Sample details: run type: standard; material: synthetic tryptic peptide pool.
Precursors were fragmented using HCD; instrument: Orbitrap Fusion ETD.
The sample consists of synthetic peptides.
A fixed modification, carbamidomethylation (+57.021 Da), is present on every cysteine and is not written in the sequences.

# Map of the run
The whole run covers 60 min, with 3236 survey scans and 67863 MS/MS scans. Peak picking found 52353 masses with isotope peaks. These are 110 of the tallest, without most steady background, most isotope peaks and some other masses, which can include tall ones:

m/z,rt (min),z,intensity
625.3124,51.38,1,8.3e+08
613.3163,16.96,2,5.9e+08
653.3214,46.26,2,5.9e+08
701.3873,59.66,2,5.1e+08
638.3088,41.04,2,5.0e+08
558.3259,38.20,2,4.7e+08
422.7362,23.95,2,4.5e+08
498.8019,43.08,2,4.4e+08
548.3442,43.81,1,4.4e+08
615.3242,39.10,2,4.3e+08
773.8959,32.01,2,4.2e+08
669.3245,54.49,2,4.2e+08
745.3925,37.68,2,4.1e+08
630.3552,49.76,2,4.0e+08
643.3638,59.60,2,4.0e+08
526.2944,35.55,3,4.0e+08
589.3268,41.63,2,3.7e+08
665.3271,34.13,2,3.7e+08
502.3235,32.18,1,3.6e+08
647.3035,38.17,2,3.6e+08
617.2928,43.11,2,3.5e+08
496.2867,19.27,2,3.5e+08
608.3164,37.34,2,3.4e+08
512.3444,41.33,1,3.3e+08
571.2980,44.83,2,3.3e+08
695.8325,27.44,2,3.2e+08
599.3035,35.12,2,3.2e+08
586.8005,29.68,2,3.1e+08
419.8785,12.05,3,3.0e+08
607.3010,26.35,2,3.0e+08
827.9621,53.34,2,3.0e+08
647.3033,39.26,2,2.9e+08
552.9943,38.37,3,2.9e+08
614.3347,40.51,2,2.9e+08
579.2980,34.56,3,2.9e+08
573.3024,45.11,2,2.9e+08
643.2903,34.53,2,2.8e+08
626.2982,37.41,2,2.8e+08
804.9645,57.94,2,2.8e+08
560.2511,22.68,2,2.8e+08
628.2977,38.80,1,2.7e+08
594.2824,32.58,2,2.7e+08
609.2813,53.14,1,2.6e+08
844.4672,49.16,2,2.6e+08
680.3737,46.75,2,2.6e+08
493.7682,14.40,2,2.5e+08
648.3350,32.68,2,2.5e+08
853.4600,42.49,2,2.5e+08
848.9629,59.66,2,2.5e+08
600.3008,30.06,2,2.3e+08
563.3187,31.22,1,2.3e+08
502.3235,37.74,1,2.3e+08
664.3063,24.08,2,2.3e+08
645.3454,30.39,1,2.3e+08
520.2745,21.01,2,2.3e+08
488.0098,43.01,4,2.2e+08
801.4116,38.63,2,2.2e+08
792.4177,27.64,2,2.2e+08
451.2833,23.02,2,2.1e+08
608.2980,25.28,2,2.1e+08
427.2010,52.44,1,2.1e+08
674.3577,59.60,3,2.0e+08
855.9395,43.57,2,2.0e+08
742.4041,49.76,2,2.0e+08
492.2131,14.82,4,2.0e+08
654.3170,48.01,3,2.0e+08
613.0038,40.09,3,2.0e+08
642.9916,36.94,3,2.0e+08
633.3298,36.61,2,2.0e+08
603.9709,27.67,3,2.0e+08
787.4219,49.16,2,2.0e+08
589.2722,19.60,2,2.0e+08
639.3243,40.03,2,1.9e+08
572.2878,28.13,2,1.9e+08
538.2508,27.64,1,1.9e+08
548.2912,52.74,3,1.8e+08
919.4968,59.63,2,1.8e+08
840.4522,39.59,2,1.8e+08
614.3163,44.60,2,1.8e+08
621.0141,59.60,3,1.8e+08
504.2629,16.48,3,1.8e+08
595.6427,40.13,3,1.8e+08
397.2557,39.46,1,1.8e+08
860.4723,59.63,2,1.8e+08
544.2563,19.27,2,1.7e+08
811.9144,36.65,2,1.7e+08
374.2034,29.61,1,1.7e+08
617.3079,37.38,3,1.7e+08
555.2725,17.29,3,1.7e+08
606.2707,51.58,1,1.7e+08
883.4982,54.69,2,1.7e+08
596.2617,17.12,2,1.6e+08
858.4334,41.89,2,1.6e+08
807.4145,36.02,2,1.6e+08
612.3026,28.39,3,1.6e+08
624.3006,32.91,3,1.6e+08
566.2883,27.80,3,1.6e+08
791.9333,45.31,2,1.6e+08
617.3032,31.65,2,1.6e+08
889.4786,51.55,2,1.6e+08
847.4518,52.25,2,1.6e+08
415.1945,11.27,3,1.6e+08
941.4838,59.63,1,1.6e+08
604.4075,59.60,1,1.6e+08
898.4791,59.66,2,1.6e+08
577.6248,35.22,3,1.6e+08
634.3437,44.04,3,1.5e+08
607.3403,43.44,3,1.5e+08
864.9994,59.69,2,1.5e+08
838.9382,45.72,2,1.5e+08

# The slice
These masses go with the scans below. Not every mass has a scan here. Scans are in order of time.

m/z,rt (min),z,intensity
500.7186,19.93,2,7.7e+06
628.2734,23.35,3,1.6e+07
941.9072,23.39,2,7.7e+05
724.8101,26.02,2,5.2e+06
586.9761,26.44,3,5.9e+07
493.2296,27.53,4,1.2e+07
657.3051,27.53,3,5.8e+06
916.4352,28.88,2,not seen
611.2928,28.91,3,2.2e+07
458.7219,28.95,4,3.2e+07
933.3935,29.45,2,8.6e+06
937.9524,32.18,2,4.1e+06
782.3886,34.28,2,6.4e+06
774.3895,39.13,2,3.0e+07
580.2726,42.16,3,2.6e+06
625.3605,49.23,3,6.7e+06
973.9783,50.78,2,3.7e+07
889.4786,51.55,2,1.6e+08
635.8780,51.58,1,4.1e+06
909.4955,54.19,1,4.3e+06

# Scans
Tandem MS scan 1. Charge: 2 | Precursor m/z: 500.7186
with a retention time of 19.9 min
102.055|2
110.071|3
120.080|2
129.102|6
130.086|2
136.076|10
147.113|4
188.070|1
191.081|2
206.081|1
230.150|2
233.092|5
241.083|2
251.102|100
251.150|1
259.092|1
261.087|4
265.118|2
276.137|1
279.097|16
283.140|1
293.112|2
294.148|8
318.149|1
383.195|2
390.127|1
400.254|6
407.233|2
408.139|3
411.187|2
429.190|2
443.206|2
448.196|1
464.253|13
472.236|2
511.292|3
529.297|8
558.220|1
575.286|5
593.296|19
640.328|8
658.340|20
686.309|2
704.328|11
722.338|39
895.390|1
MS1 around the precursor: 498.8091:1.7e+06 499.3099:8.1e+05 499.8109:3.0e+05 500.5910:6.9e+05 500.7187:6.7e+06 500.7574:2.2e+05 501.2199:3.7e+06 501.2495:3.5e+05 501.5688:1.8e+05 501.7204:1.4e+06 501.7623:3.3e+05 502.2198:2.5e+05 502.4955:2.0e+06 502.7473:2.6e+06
Annotated peaks: 147.11 -> y1 +K, 294.15 -> y2 +M[+15.9949], 407.23 -> y3 +L, 464.25 -> y4 +G, 593.30 -> y5 +E, 722.34 -> y6 +E, 443.21 -> y7^2 +Y, 279.10 -> b2 +DY, 408.14 -> b3 +E, 129.10 -> y1-18, 130.09 -> y1-17, 230.15 -> y2-64, 276.14 -> y2-18, 400.25 -> y4-64, 529.30 -> y5-64, 575.29 -> y5-18, 658.34 -> y6-64, 704.33 -> y6-18, 261.09 -> b2-18, 390.13 -> b3-18, 251.10 -> a2, 241.08 -> int(EE-18), 259.09 -> int(EE), 265.12 -> int(YE-28), 293.11 -> int(YE), 318.15 -> int(GLM[+15.9949]), 429.19 -> int(EEGL), 102.06 -> imm(E), 136.08 -> imm(Y)
Peptide: DYEEGLM[+15.9949]K
Est. probability: 0.99
Competing matches: none

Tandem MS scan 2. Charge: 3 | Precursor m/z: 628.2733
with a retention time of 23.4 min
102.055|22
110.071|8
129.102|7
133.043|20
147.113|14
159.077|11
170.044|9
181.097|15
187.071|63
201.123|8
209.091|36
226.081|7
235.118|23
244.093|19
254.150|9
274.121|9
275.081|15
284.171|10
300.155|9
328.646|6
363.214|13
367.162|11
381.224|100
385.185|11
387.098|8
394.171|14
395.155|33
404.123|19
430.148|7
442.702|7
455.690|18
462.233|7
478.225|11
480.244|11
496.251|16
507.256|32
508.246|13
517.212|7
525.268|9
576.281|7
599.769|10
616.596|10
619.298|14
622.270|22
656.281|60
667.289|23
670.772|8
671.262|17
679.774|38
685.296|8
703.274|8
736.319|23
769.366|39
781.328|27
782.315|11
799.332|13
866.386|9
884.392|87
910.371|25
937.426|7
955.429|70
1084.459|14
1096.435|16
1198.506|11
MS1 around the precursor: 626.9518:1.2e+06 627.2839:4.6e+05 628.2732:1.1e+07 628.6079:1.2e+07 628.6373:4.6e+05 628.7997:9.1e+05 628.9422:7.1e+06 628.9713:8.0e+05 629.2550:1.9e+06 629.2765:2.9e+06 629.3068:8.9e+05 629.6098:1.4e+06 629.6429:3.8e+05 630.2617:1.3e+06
Annotated peaks: 147.11 -> y1 +K, 284.17 -> y2 +H, 381.22 -> y3 +P, 496.25 -> y4 +D, 656.28 -> y5 +C, 328.65 -> y5^2, 769.37 -> y6 +L, 385.19 -> y6^2, 884.39 -> y7 +D, 442.70 -> y7^2, 955.43 -> y8 +A, 478.23 -> y8^2, 1084.46 -> y9 +E, 1198.51 -> y10 +N, 599.77 -> y10^2, 679.77 -> y11^2 +C, 736.32 -> y12^2 +I, 525.27 -> b5, 685.30 -> b6 +C, 799.33 -> b7 +N, 129.10 -> y1-18, 363.21 -> y3-18, 866.39 -> y7-18, 937.43 -> y8-18, 670.77 -> y11-18^2, 671.26 -> y11-17^2, 209.09 -> b2-17, 394.17 -> b4-18, 395.16 -> b4-17, 507.26 -> b5-18, 508.25 -> b5-17, 667.29 -> b6-18, 781.33 -> b7-18, 782.32 -> b7-17, 910.37 -> b8-18, 1096.44 -> b10-18, 622.27 -> parent-18^3, 159.08 -> int(GE-28), 187.07 -> int(GE), 226.08 -> int(NE-18), 235.12 -> int(PH), 244.09 -> int(NE), 274.12 -> int(IC), 275.08 -> int(CN), 300.16 -> int(GEI), 404.12 -> int(CNE), 517.21 -> int(EICN), 102.06 -> imm(E), 110.07 -> imm(H), 133.04 -> imm(C(cam))
Peptide: QPGEICNEADLCDPHK
Est. probability: 0.99
Competing matches: none

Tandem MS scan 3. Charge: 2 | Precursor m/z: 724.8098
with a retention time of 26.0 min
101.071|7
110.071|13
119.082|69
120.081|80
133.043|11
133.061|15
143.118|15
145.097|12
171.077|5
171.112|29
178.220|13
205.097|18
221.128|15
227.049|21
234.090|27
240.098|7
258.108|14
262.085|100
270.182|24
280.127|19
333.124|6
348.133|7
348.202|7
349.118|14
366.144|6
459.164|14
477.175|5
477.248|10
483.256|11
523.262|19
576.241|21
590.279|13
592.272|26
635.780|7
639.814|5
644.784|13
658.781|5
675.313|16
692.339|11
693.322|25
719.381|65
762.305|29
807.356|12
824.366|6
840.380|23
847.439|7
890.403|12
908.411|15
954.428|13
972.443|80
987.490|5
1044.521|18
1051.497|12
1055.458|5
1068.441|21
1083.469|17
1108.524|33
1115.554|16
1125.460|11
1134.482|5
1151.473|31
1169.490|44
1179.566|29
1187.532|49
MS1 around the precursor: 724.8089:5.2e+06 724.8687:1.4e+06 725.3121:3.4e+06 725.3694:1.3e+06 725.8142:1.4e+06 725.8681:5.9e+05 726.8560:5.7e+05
Annotated peaks: 133.06 -> y2 +GG, 280.13 -> y3 +F, 762.31 -> y7, 972.44 -> y9 +PL, 1187.53 -> y11 +SQ, 262.09 -> b2 +TC, 349.12 -> b3 +S, 477.18 -> b4 +Q, 824.37 -> b7 +PLH, 1068.44 -> b9 +ED, 1169.49 -> b10 +T, 658.78 -> b11^2 +F, 954.43 -> y9-18, 1083.47 -> y10-17, 459.16 -> b4-18, 1151.47 -> b10-18, 576.24 -> b10-18^2, 234.09 -> a2, 205.10 -> int(FG), 348.20 -> int(PLH), 477.25 -> int(PLHE), 592.27 -> int(PLHED), 693.32 -> int(PLHEDT), 101.07 -> imm(Q), 110.07 -> imm(H), 120.08 -> imm(F), 133.04 -> imm(C(cam))
Peptide: TCSQPLHEDTFGG
Est. probability: 0.99
Competing matches: none

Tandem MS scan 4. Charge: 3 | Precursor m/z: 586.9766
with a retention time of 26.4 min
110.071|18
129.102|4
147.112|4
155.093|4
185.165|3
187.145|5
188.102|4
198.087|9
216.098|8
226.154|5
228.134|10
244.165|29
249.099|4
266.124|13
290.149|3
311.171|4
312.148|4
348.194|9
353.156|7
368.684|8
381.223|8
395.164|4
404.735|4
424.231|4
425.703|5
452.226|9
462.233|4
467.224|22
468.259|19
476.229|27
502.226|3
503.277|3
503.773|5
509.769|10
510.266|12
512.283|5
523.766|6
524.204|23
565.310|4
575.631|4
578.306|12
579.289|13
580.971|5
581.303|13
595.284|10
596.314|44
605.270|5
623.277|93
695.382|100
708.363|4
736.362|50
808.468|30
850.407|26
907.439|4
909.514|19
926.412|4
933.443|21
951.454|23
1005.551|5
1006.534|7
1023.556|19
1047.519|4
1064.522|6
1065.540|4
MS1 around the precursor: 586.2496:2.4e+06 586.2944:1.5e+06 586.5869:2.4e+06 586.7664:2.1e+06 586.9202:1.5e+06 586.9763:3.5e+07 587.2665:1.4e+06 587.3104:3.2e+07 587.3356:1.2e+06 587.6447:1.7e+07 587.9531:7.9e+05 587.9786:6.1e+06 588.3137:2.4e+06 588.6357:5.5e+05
Annotated peaks: 147.11 -> y1 +K, 244.17 -> y2 +P, 381.22 -> y3 +H, 468.26 -> y4 +S, 596.31 -> y5 +Q, 695.38 -> y6 +V, 348.19 -> y6^2, 808.47 -> y7 +L, 404.74 -> y7^2, 909.51 -> y8 +T, 1023.56 -> y9 +N, 512.28 -> y9^2, 266.12 -> b2 +HQ, 395.16 -> b3 +E, 198.09 -> b3^2, 524.20 -> b4 +E, 623.28 -> b5 +V, 736.36 -> b6 +I, 368.68 -> b6^2, 850.41 -> b7 +N, 425.70 -> b7^2, 951.45 -> b8 +T, 476.23 -> b8^2, 129.10 -> y1-18, 226.15 -> y2-18, 578.31 -> y5-18, 579.29 -> y5-17, 290.15 -> y5-17^2, 1005.55 -> y9-18, 1006.53 -> y9-17, 503.28 -> y9-18^2, 503.77 -> y9-17^2, 249.10 -> b2-17, 605.27 -> b5-18, 933.44 -> b8-18, 467.22 -> b8-18^2, 1047.52 -> b9-17, 523.77 -> b9-18^2, 595.28 -> a5, 708.36 -> a6, 580.97 -> parent-18^3, 581.30 -> parent-17^3, 188.10 -> int(NT-28), 216.10 -> int(NT), 228.13 -> int(IN), 353.16 -> int(QSH), 452.23 -> int(VQSH), 110.07 -> imm(H)
Peptide: HQEEVINTLVQSHPK
Est. probability: 0.99
Competing matches: none

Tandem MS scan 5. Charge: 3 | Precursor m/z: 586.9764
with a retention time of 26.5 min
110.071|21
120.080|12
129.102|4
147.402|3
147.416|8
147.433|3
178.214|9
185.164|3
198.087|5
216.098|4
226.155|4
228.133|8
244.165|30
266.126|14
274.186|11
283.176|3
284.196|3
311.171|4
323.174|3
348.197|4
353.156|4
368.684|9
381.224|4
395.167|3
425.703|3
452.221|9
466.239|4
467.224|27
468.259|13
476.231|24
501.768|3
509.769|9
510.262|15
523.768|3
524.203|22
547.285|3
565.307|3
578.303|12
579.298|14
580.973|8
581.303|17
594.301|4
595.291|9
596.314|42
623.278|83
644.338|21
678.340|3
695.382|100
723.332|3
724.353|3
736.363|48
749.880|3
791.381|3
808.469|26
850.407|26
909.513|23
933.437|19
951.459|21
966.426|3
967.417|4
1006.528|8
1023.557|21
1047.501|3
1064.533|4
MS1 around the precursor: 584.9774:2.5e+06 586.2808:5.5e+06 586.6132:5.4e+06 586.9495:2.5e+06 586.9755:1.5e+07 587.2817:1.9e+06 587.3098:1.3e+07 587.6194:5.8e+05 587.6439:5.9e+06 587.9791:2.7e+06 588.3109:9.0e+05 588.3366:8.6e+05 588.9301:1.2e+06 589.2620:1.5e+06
Same precursor as scan 4 and at about the same time. Recurring here: that scan's y3, y4, y5, y6, y6^2, y7, y8 and y9.
Annotated peaks: 244.17 -> y2 +PK, 381.22 -> y3 +H, 468.26 -> y4 +S, 596.31 -> y5 +Q, 695.38 -> y6 +V, 348.20 -> y6^2, 808.47 -> y7 +L, 909.51 -> y8 +T, 1023.56 -> y9 +N, 266.13 -> b2 +HQ, 395.17 -> b3 +E, 198.09 -> b3^2, 524.20 -> b4 +E, 623.28 -> b5 +V, 736.36 -> b6 +I, 368.68 -> b6^2, 850.41 -> b7 +N, 425.70 -> b7^2, 951.46 -> b8 +T, 476.23 -> b8^2, 1064.53 -> b9 +L, 129.10 -> y1-18, 226.16 -> y2-18, 578.30 -> y5-18, 1006.53 -> y9-17, 933.44 -> b8-18, 467.22 -> b8-18^2, 1047.50 -> b9-17, 523.77 -> b9-18^2, 595.29 -> a5, 580.97 -> parent-18^3, 581.30 -> parent-17^3, 216.10 -> int(NT), 228.13 -> int(IN), 353.16 -> int(QSH), 452.22 -> int(VQSH), 110.07 -> imm(H)
Peptide: HQEEVINTLVQSHPK
Est. probability: 0.99
Competing matches: none

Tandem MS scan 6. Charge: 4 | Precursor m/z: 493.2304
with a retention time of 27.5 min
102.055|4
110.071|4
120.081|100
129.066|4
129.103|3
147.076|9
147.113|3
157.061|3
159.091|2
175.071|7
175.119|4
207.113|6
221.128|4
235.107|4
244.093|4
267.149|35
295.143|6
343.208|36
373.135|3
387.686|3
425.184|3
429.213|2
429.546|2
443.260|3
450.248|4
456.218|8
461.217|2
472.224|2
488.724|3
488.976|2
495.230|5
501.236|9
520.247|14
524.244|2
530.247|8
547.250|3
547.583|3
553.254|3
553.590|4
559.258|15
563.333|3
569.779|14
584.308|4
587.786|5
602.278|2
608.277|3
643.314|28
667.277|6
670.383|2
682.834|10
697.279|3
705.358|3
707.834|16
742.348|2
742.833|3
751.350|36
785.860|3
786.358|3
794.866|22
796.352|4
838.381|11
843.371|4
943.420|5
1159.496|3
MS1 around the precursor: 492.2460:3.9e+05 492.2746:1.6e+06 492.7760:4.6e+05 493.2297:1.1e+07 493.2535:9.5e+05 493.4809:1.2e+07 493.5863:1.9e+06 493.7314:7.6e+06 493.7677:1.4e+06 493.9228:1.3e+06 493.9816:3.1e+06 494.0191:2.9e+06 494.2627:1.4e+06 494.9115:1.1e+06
Annotated peaks: 175.12 -> y1 +R, 343.21 -> y3 +PA, 387.69 -> y6^2 +RCD, 456.22 -> y7^2 +H, 520.25 -> y8^2 +Q, 569.78 -> y9^2 +V, 643.31 -> y10^2 +F, 429.21 -> y10^3, 707.83 -> y11^2 +E, 472.22 -> y11^3, 751.35 -> y12^2 +S, 501.24 -> y12^3, 794.87 -> y13^2 +S, 530.25 -> y13^3, 838.38 -> y14^2 +S, 559.26 -> y14^3, 608.28 -> y15^3 +F, 295.14 -> b2 +FF, 742.35 -> y12-18^2, 742.83 -> y12-17^2, 785.86 -> y13-18^2, 786.36 -> y13-17^2, 667.28 -> b6-18, 267.15 -> a2, 488.72 -> parent-18^4, 488.98 -> parent-17^4, 147.08 -> int(SS-28), 157.06 -> int(SS-18), 175.07 -> int(SS), 207.11 -> int(FS-28), 235.11 -> int(FS), 102.06 -> imm(E), 110.07 -> imm(H), 120.08 -> imm(F), 429.55 -> y10^3 isotope
Peptide: FFSSSEFVQHRCDPAR
Est. probability: 0.99
Competing matches: none

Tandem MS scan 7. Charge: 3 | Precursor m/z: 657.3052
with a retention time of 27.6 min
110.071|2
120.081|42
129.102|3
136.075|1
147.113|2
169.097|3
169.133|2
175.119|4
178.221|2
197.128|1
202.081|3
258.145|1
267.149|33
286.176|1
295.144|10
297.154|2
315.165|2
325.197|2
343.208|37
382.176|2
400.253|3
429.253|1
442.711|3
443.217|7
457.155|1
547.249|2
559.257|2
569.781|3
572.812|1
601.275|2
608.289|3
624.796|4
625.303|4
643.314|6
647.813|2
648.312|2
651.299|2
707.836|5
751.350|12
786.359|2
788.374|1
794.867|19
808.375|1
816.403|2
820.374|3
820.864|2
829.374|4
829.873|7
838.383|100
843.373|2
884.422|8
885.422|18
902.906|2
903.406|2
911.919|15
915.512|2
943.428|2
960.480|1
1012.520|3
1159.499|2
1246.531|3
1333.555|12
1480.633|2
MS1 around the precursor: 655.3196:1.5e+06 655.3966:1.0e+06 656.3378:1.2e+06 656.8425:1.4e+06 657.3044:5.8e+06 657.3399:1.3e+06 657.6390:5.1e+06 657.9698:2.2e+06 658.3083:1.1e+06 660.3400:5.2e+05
Same neutral mass as scan 6, in a different charge state and at about the same time. Recurring here: that scan's y9^2, y10^2, y11^2, y12^2, y13^2, y14^2, y14^3 and y15^3.
Annotated peaks: 175.12 -> y1 +R, 343.21 -> y3 +PA, 569.78 -> y9^2, 643.31 -> y10^2 +F, 707.84 -> y11^2 +E, 751.35 -> y12^2 +S, 794.87 -> y13^2 +S, 838.38 -> y14^2 +S, 559.26 -> y14^3, 911.92 -> y15^2 +F, 608.29 -> y15^3, 295.14 -> b2 +FF, 382.18 -> b3 +S, 325.20 -> y3-18, 786.36 -> y13-17^2, 829.37 -> y14-18^2, 829.87 -> y14-17^2, 902.91 -> y15-18^2, 903.41 -> y15-17^2, 267.15 -> a2, 651.30 -> parent-18^3, 169.10 -> int(PA), 110.07 -> imm(H), 120.08 -> imm(F)
Peptide: FFSSSEFVQHRCDPAR
Est. probability: 0.99
Competing matches: none

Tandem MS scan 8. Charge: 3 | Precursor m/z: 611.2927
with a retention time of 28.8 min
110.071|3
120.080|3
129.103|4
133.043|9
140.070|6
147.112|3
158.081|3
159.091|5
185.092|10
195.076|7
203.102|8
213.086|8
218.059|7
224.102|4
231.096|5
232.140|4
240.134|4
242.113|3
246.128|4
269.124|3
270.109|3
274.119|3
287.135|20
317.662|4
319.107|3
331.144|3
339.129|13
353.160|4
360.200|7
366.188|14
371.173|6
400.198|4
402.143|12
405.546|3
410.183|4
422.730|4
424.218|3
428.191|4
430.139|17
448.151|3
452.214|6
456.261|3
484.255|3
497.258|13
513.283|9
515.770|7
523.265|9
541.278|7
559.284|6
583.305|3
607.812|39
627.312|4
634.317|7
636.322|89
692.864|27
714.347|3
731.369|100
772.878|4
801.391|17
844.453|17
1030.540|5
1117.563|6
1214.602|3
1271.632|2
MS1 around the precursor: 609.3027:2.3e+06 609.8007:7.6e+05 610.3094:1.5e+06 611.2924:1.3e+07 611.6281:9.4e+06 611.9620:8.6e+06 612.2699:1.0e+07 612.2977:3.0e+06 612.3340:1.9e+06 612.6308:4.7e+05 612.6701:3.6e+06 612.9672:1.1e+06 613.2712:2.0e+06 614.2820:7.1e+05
Annotated peaks: 232.14 -> y2 +GR, 360.20 -> y3 +Q, 497.26 -> y4 +H, 634.32 -> y5 +H, 317.66 -> y5^2, 731.37 -> y6 +P, 366.19 -> y6^2, 844.45 -> y7 +L, 422.73 -> y7^2, 1030.54 -> y8 +W, 515.77 -> y8^2, 1117.56 -> y9 +S, 559.28 -> y9^2, 607.81 -> y10^2 +P, 1271.63 -> y11 +G, 636.32 -> y11^2, 692.86 -> y12^2 +L, 772.88 -> y13^2 +C, 801.39 -> y14^2 +G, 231.10 -> b2 +ET, 448.15 -> b4 +GC, 714.35 -> y6-17, 627.31 -> y11-18^2, 213.09 -> b2-18, 270.11 -> b3-18, 430.14 -> b4-18, 203.10 -> a2, 185.09 -> int(PS), 218.06 -> int(GC), 224.10 -> int(GPS-18), 242.11 -> int(GPS), 246.13 -> int(CL-28), 274.12 -> int(CL), 319.11 -> int(TGC), 331.14 -> int(GCL), 353.16 -> int(PSW-18), 371.17 -> int(PSW), 428.19 -> int(CLGP), 484.26 -> int(PSWL), 110.07 -> imm(H), 133.04 -> imm(C(cam)), 159.09 -> imm(W)
Peptide: ETGCLGPSWLPHHQGR
Est. probability: 0.99
Competing matches: none

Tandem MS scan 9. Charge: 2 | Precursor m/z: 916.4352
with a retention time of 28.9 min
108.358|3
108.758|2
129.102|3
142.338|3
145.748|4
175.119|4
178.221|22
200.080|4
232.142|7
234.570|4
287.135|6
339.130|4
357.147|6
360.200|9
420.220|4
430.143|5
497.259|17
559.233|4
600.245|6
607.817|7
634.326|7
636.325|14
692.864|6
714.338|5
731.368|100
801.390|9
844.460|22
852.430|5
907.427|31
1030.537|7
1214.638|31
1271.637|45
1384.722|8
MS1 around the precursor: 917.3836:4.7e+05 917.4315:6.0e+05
Same neutral mass as scan 8, in a different charge state and at about the same time. Recurring here: scan 8's y6, y7, y8, y10^2, y11, y11^2, y12^2 and y14^2.
Annotated peaks: 175.12 -> y1 +R, 232.14 -> y2 +G, 360.20 -> y3 +Q, 497.26 -> y4 +H, 634.33 -> y5 +H, 731.37 -> y6 +P, 844.46 -> y7 +L, 1030.54 -> y8 +W, 1214.64 -> y10 +PS, 607.82 -> y10^2, 1271.64 -> y11 +G, 636.33 -> y11^2, 1384.72 -> y12 +L, 692.86 -> y12^2, 801.39 -> y14^2 +GC, 714.34 -> y6-17, 430.14 -> b4-18, 600.25 -> b6-18, 907.43 -> parent-18^2
Peptide: ETGCLGPSWLPHHQGR
Est. probability: 0.99
Competing matches: none

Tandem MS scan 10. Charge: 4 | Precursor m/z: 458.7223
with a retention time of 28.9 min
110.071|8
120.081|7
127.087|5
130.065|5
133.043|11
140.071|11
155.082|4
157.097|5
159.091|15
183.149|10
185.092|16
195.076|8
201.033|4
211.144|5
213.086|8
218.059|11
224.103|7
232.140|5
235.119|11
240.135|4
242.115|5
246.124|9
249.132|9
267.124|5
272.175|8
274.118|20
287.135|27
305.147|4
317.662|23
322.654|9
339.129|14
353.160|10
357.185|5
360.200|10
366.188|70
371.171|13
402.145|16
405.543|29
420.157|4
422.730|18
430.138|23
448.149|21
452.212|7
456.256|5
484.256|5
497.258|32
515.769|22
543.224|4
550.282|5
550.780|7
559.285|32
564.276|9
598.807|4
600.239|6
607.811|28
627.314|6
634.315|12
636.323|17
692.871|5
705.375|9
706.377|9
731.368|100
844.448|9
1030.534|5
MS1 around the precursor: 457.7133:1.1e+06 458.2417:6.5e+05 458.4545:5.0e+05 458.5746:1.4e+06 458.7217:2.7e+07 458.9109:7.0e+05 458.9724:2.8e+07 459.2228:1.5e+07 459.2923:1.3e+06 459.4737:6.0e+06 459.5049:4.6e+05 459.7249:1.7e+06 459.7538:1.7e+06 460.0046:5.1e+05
The same neutral mass as scan 8, at another charge and at about the same time. Recurring here: that scan's y7, y7^2, y8, y8^2, y9^2, y10^2, y11^2 and y12^2.
Annotated peaks: 232.14 -> y2 +GR, 360.20 -> y3 +Q, 497.26 -> y4 +H, 249.13 -> y4^2, 634.32 -> y5 +H, 317.66 -> y5^2, 731.37 -> y6 +P, 366.19 -> y6^2, 844.45 -> y7 +L, 422.73 -> y7^2, 1030.53 -> y8 +W, 515.77 -> y8^2, 559.29 -> y9^2 +S, 607.81 -> y10^2 +P, 405.54 -> y10^3, 636.32 -> y11^2 +G, 692.87 -> y12^2 +L, 448.15 -> b4, 550.28 -> y9-18^2, 598.81 -> y10-18^2, 627.31 -> y11-18^2, 213.09 -> b2-18, 430.14 -> b4-18, 543.22 -> b5-18, 600.24 -> b6-18, 420.16 -> a4, 127.09 -> int(GP-28), 155.08 -> int(GP), 157.10 -> int(PS-28), 183.15 -> int(LP-28), 185.09 -> int(PS), 211.14 -> int(LP), 218.06 -> int(GC), 224.10 -> int(GPS-18), 235.12 -> int(PH), 242.12 -> int(GPS), 246.12 -> int(CL-28), 274.12 -> int(CL), 353.16 -> int(PSW-18), 371.17 -> int(PSW), 484.26 -> int(PSWL), 110.07 -> imm(H), 133.04 -> imm(C(cam)), 159.09 -> imm(W), 550.78 -> y9-18^2 isotope
Peptide: ETGCLGPSWLPHHQGR
Est. probability: 0.99
Competing matches: none

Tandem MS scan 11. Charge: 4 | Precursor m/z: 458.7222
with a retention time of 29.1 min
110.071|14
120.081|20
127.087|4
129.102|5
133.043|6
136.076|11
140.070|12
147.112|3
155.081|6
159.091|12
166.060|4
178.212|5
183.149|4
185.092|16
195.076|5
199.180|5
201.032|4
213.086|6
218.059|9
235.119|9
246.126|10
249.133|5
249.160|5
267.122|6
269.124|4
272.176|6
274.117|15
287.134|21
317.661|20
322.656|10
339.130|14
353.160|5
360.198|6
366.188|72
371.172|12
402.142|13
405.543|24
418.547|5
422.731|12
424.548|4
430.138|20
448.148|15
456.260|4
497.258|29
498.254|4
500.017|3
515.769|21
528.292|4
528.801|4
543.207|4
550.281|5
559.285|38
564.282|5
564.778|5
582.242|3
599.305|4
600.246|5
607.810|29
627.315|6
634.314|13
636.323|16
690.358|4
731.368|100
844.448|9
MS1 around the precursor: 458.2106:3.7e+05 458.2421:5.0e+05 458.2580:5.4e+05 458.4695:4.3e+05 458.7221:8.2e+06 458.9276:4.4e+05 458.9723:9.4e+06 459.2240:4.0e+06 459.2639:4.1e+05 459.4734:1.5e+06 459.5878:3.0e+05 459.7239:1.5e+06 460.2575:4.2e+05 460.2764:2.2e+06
Same precursor as scan 10 and at about the same time. Shared peaks include that scan's y6^2, y7, y7^2, y8^2, y9^2, y10^2, y10^3 and y11^2.
Annotated peaks: 360.20 -> y3 +QGR, 497.26 -> y4 +H, 249.13 -> y4^2, 634.31 -> y5 +H, 317.66 -> y5^2, 731.37 -> y6 +P, 366.19 -> y6^2, 844.45 -> y7 +L, 422.73 -> y7^2, 515.77 -> y8^2 +W, 559.29 -> y9^2 +S, 607.81 -> y10^2 +P, 405.54 -> y10^3, 636.32 -> y11^2 +G, 424.55 -> y11^3, 448.15 -> b4, 550.28 -> y9-18^2, 599.31 -> y10-17^2, 627.32 -> y11-18^2, 213.09 -> b2-18, 430.14 -> b4-18, 600.25 -> b6-18, 127.09 -> int(GP-28), 155.08 -> int(GP), 185.09 -> int(PS), 218.06 -> int(GC), 235.12 -> int(PH), 246.13 -> int(CL-28), 274.12 -> int(CL), 353.16 -> int(PSW-18), 371.17 -> int(PSW), 110.07 -> imm(H), 133.04 -> imm(C(cam)), 159.09 -> imm(W), 498.25 -> y4 isotope
Peptide: ETGCLGPSWLPHHQGR
Est. probability: 0.99
Competing matches: none

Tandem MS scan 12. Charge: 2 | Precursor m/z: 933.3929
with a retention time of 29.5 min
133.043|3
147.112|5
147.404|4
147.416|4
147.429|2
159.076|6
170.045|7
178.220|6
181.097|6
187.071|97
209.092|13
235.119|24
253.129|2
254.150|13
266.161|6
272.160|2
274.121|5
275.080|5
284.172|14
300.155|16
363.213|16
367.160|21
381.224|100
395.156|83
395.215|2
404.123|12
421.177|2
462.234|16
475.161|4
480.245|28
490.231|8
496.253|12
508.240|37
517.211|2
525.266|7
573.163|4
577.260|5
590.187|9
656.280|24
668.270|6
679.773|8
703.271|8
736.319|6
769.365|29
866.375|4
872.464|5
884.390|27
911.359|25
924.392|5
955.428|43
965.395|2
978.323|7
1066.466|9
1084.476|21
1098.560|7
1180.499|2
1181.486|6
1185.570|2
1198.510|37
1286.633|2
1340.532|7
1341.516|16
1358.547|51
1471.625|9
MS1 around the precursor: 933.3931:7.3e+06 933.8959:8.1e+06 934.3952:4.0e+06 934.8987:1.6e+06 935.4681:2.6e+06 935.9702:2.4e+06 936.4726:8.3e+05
Against scan 2, the neutral mass is about 17.03 Da lighter. The peaks in common include scan 2's y5, y6, y7, y8, y9, y10, y11^2 and y12^2. Moved by the same mass: scan 2's b5 to 508.24, b6 to 668.27.
Annotated peaks: 147.11 -> y1 +K, 284.17 -> y2 +H, 381.22 -> y3 +P, 496.25 -> y4 +D, 656.28 -> y5 +C, 769.37 -> y6 +L, 884.39 -> y7 +D, 955.43 -> y8 +A, 1084.48 -> y9 +E, 1198.51 -> y10 +N, 1358.55 -> y11 +C, 679.77 -> y11^2, 1471.63 -> y12 +I, 736.32 -> y12^2, 209.09 -> b2 +[-17.0265]-QP, 395.16 -> b4 +GE, 508.24 -> b5 +I, 668.27 -> b6 +C, 911.36 -> b8 +NE, 266.16 -> y2-18, 363.21 -> y3-18, 866.38 -> y7-18, 1066.47 -> y9-18, 1180.50 -> y10-18, 1181.49 -> y10-17, 1340.53 -> y11-18, 1341.52 -> y11-17, 490.23 -> b5-18, 181.10 -> a2, 367.16 -> a4, 480.25 -> a5, 924.39 -> parent-18^2, 159.08 -> int(GE-28), 187.07 -> int(GE), 235.12 -> int(PH), 274.12 -> int(IC), 275.08 -> int(CN), 300.16 -> int(GEI), 404.12 -> int(CNE), 475.16 -> int(CNEA), 517.21 -> int(EICN), 133.04 -> imm(C(cam))
Peptide: [-17.0265]-QPGEICNEADLCDPHK
Est. probability: 0.99
Competing matches: none

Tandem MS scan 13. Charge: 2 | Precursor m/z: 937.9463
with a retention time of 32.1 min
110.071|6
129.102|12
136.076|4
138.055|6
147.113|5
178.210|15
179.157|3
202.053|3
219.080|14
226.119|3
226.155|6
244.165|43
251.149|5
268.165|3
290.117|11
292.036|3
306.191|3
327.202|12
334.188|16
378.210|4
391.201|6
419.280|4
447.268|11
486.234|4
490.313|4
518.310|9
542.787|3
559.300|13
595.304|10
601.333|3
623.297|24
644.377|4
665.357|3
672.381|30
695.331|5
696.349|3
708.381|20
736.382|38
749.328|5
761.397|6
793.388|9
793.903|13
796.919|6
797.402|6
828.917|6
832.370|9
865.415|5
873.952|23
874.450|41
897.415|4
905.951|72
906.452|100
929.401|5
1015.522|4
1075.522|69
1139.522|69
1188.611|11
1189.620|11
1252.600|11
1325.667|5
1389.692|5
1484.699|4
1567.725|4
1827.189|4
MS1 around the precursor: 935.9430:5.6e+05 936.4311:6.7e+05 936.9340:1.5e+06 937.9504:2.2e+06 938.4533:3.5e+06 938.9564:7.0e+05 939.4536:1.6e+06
Annotated peaks: 147.11 -> y1 +K, 244.17 -> y2 +P, 391.20 -> y3 +M[+15.9949], 1139.52 -> y9, 1252.60 -> y10 +L, 695.33 -> y11^2 +H, 793.39 -> y13^2 +PV, 828.92 -> y14^2 +A, 219.08 -> b2 +AM[+15.9949], 290.12 -> b3 +A, 486.23 -> b5 +PV, 623.30 -> b6 +H, 736.38 -> b7 +L, 1484.70 -> b13, 129.10 -> y1-18, 226.16 -> y2-18, 327.20 -> y3-64, 1075.52 -> y9-64, 1188.61 -> y10-64, 1325.67 -> y11-64, 761.40 -> y13-64^2, 796.92 -> y14-64^2, 226.12 -> b3-64, 559.30 -> b6-64, 672.38 -> b7-64, 1567.73 -> b14-64, 595.30 -> a6, 708.38 -> a7, 905.95 -> parent-64^2, 268.17 -> int(APV), 334.19 -> int(PVH), 447.27 -> int(PVHL), 749.33 -> int(PLSCYQ), 110.07 -> imm(H), 136.08 -> imm(Y), 906.45 -> parent-64^2 isotope, 1189.62 -> y10-64 isotope
Peptide: AM[+15.9949]APVHLPLSCYQM[+15.9949]PK
Est. probability: 0.90
Competing matches: none

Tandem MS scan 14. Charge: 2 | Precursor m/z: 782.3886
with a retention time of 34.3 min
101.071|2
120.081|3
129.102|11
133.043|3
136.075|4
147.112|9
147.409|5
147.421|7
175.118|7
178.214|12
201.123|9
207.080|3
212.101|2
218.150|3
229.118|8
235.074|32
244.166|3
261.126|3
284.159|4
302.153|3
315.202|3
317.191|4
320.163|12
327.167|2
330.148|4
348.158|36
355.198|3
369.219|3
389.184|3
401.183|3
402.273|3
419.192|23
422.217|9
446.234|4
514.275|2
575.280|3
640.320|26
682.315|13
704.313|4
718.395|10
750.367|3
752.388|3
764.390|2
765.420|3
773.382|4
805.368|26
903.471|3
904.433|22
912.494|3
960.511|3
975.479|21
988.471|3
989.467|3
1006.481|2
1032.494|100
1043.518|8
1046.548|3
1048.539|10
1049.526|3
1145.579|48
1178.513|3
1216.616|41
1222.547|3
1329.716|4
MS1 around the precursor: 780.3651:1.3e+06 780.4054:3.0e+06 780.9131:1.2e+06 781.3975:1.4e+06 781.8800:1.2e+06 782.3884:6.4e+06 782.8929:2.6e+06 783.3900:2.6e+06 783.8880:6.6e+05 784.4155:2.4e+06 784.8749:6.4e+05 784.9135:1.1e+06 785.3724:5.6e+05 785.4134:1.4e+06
Annotated peaks: 175.12 -> y1 +R, 317.19 -> y3 +AA, 446.23 -> y4 +E, 575.28 -> y5 +E, 704.31 -> y6 +E, 805.37 -> y7 +T, 904.43 -> y8 +V, 975.48 -> y9 +A, 1032.49 -> y10 +G, 1145.58 -> y11 +L, 1216.62 -> y12 +A, 1329.72 -> y13 +L, 235.07 -> b2 +M[+15.9949]S, 348.16 -> b3 +L, 419.19 -> b4 +A, 284.16 -> b3-64, 330.15 -> b3-18, 355.20 -> b4-64, 401.18 -> b4-18, 514.28 -> b5-18, 207.08 -> a2, 320.16 -> a3, 773.38 -> parent-18^2, 201.12 -> int(SL)
Peptide: M[+15.9949]SLALGAVTEEEAAR
Est. probability: 0.99
Competing matches: none

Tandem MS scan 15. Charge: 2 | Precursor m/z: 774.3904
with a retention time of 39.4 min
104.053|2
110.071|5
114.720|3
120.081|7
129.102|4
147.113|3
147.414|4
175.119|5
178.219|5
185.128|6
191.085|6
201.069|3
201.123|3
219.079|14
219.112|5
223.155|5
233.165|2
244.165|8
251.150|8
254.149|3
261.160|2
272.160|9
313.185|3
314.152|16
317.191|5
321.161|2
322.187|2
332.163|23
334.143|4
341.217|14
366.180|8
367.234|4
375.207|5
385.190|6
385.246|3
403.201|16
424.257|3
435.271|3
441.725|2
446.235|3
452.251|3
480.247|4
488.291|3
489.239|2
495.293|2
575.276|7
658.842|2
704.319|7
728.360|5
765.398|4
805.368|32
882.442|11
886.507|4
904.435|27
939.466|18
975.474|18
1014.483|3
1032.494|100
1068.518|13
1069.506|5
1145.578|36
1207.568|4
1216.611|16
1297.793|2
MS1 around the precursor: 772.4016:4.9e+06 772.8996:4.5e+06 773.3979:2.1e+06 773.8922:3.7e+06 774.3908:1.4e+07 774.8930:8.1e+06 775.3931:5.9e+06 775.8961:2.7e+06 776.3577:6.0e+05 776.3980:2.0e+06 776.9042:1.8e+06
Compared with scan 14, the neutral mass is about 16.00 Da lighter. The peaks in common include scan 14's y5, y6, y7, y8, y9, y10, y11 and y12. Moved by the same mass: that scan's b2 to 219.08, b3 to 332.16, b4 to 403.20.
Annotated peaks: 175.12 -> y1 +R, 317.19 -> y3 +AA, 446.24 -> y4 +E, 575.28 -> y5 +E, 704.32 -> y6 +E, 805.37 -> y7 +T, 904.44 -> y8 +V, 975.47 -> y9 +A, 1032.49 -> y10 +G, 1145.58 -> y11 +L, 1216.61 -> y12 +A, 219.08 -> b2 +MS, 332.16 -> b3 +L, 403.20 -> b4 +A, 1014.48 -> y10-18, 201.07 -> b2-18, 314.15 -> b3-18, 385.19 -> b4-18, 191.09 -> a2, 375.21 -> a4, 185.13 -> int(LA), 201.12 -> int(SL), 254.15 -> int(SLA-18), 272.16 -> int(SLA), 313.19 -> int(ALGA), 341.22 -> int(LGAV), 385.25 -> int(SLAL), 104.05 -> imm(M)
Peptide: MSLALGAVTEEEAAR
Est. probability: 0.99
Competing matches: none

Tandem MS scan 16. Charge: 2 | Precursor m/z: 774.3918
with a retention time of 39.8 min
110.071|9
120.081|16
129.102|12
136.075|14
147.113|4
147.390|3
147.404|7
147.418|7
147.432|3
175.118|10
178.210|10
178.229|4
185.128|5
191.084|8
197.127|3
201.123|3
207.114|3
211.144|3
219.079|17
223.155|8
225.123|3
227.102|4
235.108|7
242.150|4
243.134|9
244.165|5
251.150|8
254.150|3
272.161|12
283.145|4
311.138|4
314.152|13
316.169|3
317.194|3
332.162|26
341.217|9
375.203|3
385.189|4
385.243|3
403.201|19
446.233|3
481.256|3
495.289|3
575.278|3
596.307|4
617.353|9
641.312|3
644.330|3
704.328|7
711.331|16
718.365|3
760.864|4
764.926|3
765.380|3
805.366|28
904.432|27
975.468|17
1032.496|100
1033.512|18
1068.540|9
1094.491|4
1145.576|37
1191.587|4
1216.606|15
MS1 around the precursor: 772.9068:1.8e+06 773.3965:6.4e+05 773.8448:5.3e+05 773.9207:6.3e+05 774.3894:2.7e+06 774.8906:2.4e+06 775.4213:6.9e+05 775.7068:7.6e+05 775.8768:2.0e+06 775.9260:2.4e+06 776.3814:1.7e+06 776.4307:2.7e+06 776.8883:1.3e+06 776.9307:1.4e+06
The same precursor as scan 15 and at about the same time. The peaks in common include scan 15's y5, y6, y7, y8, y9, y10, y11 and y12.
Annotated peaks: 175.12 -> y1 +R, 317.19 -> y3 +AA, 446.23 -> y4 +E, 575.28 -> y5 +E, 704.33 -> y6 +E, 805.37 -> y7 +T, 904.43 -> y8 +V, 975.47 -> y9 +A, 1032.50 -> y10 +G, 1145.58 -> y11 +L, 1216.61 -> y12 +A, 219.08 -> b2 +MS, 332.16 -> b3 +L, 403.20 -> b4 +A, 314.15 -> b3-18, 385.19 -> b4-18, 191.08 -> a2, 375.20 -> a4, 765.38 -> parent-18^2, 185.13 -> int(LA), 201.12 -> int(SL), 242.15 -> int(ALG), 254.15 -> int(SLA-18), 272.16 -> int(SLA), 341.22 -> int(LGAV), 385.24 -> int(SLAL), 1033.51 -> y10 isotope
Peptide: MSLALGAVTEEEAAR
Est. probability: 0.99
Competing matches: none

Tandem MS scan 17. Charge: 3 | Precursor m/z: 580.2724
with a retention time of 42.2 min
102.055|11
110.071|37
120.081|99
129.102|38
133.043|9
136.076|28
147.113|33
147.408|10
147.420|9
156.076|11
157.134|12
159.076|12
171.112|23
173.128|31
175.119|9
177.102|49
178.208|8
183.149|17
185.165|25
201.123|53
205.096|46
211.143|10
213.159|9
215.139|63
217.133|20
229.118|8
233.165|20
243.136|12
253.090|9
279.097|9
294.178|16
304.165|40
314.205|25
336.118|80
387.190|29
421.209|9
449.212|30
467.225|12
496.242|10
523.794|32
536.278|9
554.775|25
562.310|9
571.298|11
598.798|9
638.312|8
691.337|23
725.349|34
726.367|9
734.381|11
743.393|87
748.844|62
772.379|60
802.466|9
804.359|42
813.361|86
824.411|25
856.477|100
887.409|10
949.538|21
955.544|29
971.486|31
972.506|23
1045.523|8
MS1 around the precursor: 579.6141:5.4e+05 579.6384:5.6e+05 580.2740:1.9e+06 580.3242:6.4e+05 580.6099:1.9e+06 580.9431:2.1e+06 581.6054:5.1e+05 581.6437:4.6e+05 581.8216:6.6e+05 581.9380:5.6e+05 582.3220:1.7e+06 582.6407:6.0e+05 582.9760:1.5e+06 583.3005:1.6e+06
Annotated peaks: 147.11 -> y1 +K, 294.18 -> y2 +F, 638.31 -> y6, 725.35 -> y7 +S, 824.41 -> y8 +V, 971.49 -> y9 +F, 554.78 -> y10^2 +H, 691.34 -> y12^2 +WS, 748.84 -> y13^2 +D, 813.36 -> y14^2 +E, 243.14 -> b2 +IE, 129.10 -> y1-18, 804.36 -> y14-18^2, 215.14 -> a2, 421.21 -> int(FVSS), 102.06 -> imm(E), 110.07 -> imm(H), 120.08 -> imm(F)
Peptide: IEDWSHFVSSAGEFK
Est. probability: 0.99
Competing matches: none

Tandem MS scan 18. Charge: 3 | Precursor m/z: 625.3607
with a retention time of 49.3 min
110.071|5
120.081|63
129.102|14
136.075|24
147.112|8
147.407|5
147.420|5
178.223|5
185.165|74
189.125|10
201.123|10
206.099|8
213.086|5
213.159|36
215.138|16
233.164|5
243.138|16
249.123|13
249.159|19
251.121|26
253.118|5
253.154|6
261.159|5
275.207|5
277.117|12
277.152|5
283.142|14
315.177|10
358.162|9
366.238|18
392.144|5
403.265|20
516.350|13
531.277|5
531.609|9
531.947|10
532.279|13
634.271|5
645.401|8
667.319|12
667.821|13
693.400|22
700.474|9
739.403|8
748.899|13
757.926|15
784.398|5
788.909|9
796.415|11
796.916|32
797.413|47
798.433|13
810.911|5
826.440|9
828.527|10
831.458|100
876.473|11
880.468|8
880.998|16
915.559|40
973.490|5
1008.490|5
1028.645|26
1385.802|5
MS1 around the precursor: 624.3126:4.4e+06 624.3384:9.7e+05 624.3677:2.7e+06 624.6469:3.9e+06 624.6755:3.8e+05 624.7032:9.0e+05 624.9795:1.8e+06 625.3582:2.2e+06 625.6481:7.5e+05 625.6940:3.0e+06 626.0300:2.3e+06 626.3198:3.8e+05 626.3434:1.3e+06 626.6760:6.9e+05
Annotated peaks: 147.11 -> y1 +K, 275.21 -> y2 +K, 403.27 -> y4 +GA, 516.35 -> y5 +L, 700.47 -> y7 +AL, 828.53 -> y8 +Q, 915.56 -> y9 +S, 1028.65 -> y10 +L, 1385.80 -> y13 +DEL, 693.40 -> y13^2, 757.93 -> y14^2 +E, 831.46 -> y15^2 +F, 881.00 -> y16^2 +V, 213.16 -> b2 +IV, 129.10 -> y1-18, 185.17 -> a2, 201.12 -> int(LS), 215.14 -> int(EL-28), 243.14 -> int(EL), 249.12 -> int(FE-28), 277.12 -> int(FE), 358.16 -> int(DEL), 392.14 -> int(FED), 120.08 -> imm(F)
Peptide: IVFEDELLSQALLGAKK
Est. probability: 0.99
Competing matches: none

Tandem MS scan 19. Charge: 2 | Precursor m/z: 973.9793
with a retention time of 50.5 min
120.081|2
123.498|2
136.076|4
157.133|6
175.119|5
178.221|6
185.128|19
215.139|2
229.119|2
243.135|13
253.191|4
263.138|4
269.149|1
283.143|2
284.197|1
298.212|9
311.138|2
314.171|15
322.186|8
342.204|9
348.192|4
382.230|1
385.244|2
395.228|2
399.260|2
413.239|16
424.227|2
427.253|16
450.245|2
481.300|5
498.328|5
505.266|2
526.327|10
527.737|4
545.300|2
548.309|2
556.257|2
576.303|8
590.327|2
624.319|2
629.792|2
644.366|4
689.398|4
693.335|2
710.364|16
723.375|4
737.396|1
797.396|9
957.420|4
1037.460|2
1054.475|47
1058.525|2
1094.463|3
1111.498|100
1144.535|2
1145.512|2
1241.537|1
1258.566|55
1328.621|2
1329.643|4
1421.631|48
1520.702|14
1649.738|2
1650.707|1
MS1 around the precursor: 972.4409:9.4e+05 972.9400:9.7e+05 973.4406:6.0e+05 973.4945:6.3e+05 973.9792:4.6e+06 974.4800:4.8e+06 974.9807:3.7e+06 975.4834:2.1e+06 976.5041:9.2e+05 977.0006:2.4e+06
Annotated peaks: 175.12 -> y1 +R, 322.19 -> y2 +F, 450.25 -> y3 +Q, 710.36 -> y5 +PY, 797.40 -> y6 +S, 957.42 -> y7 +C, 1054.48 -> y8 +P, 527.74 -> y8^2, 1111.50 -> y9 +G, 556.26 -> y9^2, 1258.57 -> y10 +F, 629.79 -> y10^2, 1421.63 -> y11 +Y, 1520.70 -> y12 +V, 1649.74 -> y13 +E, 185.13 -> b2 +LA, 298.21 -> b3 +L, 427.25 -> b4 +E, 526.33 -> b5 +V, 689.40 -> b6 +Y, 693.34 -> y5-17, 1037.46 -> y8-17, 1094.46 -> y9-17, 1241.54 -> y10-17, 157.13 -> a2, 399.26 -> a4, 498.33 -> a5, 215.14 -> int(LE-28), 229.12 -> int(EV), 243.14 -> int(LE), 263.14 -> int(VY), 283.14 -> int(YF-28), 311.14 -> int(YF), 314.17 -> int(ALE), 342.20 -> int(LEV), 413.24 -> int(ALEV), 505.27 -> int(LEVY), 120.08 -> imm(F), 136.08 -> imm(Y)
Peptide: LALEVYFGPCSPYQFR
Est. probability: 0.99
Competing matches: none

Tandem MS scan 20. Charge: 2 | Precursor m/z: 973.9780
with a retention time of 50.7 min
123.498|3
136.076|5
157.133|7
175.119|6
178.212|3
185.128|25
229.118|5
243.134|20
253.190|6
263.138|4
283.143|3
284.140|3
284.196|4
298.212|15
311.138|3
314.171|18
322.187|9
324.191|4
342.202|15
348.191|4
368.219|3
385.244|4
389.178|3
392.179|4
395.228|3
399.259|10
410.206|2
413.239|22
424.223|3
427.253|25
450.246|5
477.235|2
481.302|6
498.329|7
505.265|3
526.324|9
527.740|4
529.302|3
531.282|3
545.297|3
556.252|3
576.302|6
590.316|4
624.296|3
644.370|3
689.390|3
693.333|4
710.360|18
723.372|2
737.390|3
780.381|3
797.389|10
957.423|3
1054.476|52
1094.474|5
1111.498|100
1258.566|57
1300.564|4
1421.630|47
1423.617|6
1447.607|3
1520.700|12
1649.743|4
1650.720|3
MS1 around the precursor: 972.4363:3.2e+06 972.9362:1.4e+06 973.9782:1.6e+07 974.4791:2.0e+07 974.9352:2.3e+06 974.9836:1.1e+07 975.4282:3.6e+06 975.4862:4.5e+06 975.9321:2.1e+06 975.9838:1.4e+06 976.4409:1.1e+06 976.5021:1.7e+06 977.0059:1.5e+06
The same precursor as scan 19 and at about the same time. Recurring here: that scan's y8, y8^2, y9, y9^2, y10, y11, y12 and y13.
Annotated peaks: 175.12 -> y1 +R, 322.19 -> y2 +F, 450.25 -> y3 +Q, 710.36 -> y5 +PY, 797.39 -> y6 +S, 957.42 -> y7 +C, 1054.48 -> y8 +P, 527.74 -> y8^2, 1111.50 -> y9 +G, 556.25 -> y9^2, 1258.57 -> y10 +F, 1421.63 -> y11 +Y, 1520.70 -> y12 +V, 1649.74 -> y13 +E, 185.13 -> b2 +LA, 298.21 -> b3 +L, 427.25 -> b4 +E, 526.32 -> b5 +V, 689.39 -> b6 +Y, 693.33 -> y5-17, 1094.47 -> y9-17, 157.13 -> a2, 399.26 -> a4, 498.33 -> a5, 229.12 -> int(EV), 243.13 -> int(LE), 263.14 -> int(VY), 283.14 -> int(YF-28), 311.14 -> int(YF), 314.17 -> int(ALE), 324.19 -> int(LEV-18), 342.20 -> int(LEV), 389.18 -> int(PYQ), 392.18 -> int(EVY), 410.21 -> int(VYF), 413.24 -> int(ALEV), 505.27 -> int(LEVY), 136.08 -> imm(Y), 1650.72 -> y13 isotope
Peptide: LALEVYFGPCSPYQFR
Est. probability: 0.99
Competing matches: none

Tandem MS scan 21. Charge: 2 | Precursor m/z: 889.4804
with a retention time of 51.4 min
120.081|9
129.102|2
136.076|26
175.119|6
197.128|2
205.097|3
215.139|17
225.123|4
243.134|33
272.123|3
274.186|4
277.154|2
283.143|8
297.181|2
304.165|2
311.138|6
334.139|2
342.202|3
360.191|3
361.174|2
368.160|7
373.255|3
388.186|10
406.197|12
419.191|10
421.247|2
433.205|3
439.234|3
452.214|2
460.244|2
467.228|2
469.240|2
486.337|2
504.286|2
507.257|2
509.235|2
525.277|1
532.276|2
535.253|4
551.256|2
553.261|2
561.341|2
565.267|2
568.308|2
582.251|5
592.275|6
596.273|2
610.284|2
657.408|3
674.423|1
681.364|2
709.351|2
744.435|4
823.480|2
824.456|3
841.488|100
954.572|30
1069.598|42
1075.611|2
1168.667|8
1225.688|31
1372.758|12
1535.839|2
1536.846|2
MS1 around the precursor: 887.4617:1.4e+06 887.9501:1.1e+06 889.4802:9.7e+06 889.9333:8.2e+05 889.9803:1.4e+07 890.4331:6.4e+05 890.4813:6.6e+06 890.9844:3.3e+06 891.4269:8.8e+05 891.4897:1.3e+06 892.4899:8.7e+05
Annotated peaks: 175.12 -> y1 +R, 274.19 -> y2 +V, 373.26 -> y3 +V, 486.34 -> y4 +L, 657.41 -> y6 +GN, 744.44 -> y7 +S, 841.49 -> y8 +P, 421.25 -> y8^2, 954.57 -> y9 +L, 1069.60 -> y10 +D, 1168.67 -> y11 +V, 1225.69 -> y12 +G, 1372.76 -> y13 +F, 243.13 -> b2 +EL, 406.20 -> b3 +Y, 553.26 -> b4 +F, 610.28 -> b5 +G, 709.35 -> b6 +V, 823.48 -> y8-18, 824.46 -> y8-17, 225.12 -> b2-18, 388.19 -> b3-18, 535.25 -> b4-18, 592.28 -> b5-18, 215.14 -> a2, 525.28 -> a4, 681.36 -> a6, 205.10 -> int(FG), 272.12 -> int(GVD), 277.15 -> int(LY), 283.14 -> int(YF-28), 304.17 -> int(FGV), 311.14 -> int(YF), 368.16 -> int(YFG), 419.19 -> int(FGVD), 467.23 -> int(YFGV), 469.24 -> int(PSGNL), 568.31 -> int(PSGNLV), 120.08 -> imm(F), 136.08 -> imm(Y)
Peptide: ELYFGVDLPSGNLVVR
Est. probability: 0.99
Competing matches: none

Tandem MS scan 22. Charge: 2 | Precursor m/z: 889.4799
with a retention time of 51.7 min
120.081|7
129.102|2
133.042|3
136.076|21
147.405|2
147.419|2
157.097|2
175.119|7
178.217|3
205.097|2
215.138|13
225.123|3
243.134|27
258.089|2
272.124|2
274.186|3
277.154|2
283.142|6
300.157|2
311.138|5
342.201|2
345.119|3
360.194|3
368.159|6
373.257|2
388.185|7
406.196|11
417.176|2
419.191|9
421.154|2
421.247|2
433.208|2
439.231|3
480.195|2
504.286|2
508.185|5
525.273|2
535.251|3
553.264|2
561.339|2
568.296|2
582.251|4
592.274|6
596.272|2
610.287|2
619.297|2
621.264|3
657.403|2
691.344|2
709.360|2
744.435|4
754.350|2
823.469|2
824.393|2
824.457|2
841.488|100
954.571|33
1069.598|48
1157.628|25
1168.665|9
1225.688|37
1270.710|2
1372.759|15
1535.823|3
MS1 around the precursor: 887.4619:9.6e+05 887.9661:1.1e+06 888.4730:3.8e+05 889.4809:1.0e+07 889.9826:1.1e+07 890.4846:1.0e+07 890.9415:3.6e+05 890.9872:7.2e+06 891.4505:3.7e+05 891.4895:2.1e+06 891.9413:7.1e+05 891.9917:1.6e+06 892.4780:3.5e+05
The same precursor as scan 21 and at about the same time. Recurring here: scan 21's y7, y8, y8^2, y9, y10, y11, y12 and y13.
Annotated peaks: 175.12 -> y1 +R, 274.19 -> y2 +V, 373.26 -> y3 +V, 657.40 -> y6 +GNL, 744.44 -> y7 +S, 841.49 -> y8 +P, 421.25 -> y8^2, 954.57 -> y9 +L, 1069.60 -> y10 +D, 1168.67 -> y11 +V, 1225.69 -> y12 +G, 1372.76 -> y13 +F, 1535.82 -> y14 +Y, 243.13 -> b2 +EL, 406.20 -> b3 +Y, 553.26 -> b4 +F, 610.29 -> b5 +G, 709.36 -> b6 +V, 823.47 -> y8-18, 824.46 -> y8-17, 225.12 -> b2-18, 388.19 -> b3-18, 535.25 -> b4-18, 592.27 -> b5-18, 691.34 -> b6-18, 215.14 -> a2, 525.27 -> a4, 129.10 -> int(GV-28), 157.10 -> int(GV), 205.10 -> int(FG), 272.12 -> int(GVD), 277.15 -> int(LY), 283.14 -> int(YF-28), 311.14 -> int(YF), 368.16 -> int(YFG), 419.19 -> int(FGVD), 120.08 -> imm(F), 136.08 -> imm(Y)
Peptide: ELYFGVDLPSGNLVVR
Est. probability: 0.99
Competing matches: none

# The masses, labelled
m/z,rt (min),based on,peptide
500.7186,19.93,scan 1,DYEEGLM[+15.9949]K
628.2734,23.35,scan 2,QPGEICNEADLCDPHK
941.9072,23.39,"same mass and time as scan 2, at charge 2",QPGEICNEADLCDPHK
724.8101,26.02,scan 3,TCSQPLHEDTFGG
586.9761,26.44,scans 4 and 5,HQEEVINTLVQSHPK
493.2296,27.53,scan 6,FFSSSEFVQHRCDPAR
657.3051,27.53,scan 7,FFSSSEFVQHRCDPAR
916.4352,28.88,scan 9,ETGCLGPSWLPHHQGR
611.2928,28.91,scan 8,ETGCLGPSWLPHHQGR
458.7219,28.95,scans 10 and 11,ETGCLGPSWLPHHQGR
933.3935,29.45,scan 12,[-17.0265]-QPGEICNEADLCDPHK
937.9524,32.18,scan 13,AM[+15.9949]APVHLPLSCYQM[+15.9949]PK
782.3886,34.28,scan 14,M[+15.9949]SLALGAVTEEEAAR
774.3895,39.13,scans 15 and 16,MSLALGAVTEEEAAR
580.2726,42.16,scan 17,IEDWSHFVSSAGEFK
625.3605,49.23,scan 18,IVFEDELLSQALLGAKK
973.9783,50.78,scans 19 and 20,LALEVYFGPCSPYQFR
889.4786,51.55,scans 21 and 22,ELYFGVDLPSGNLVVR
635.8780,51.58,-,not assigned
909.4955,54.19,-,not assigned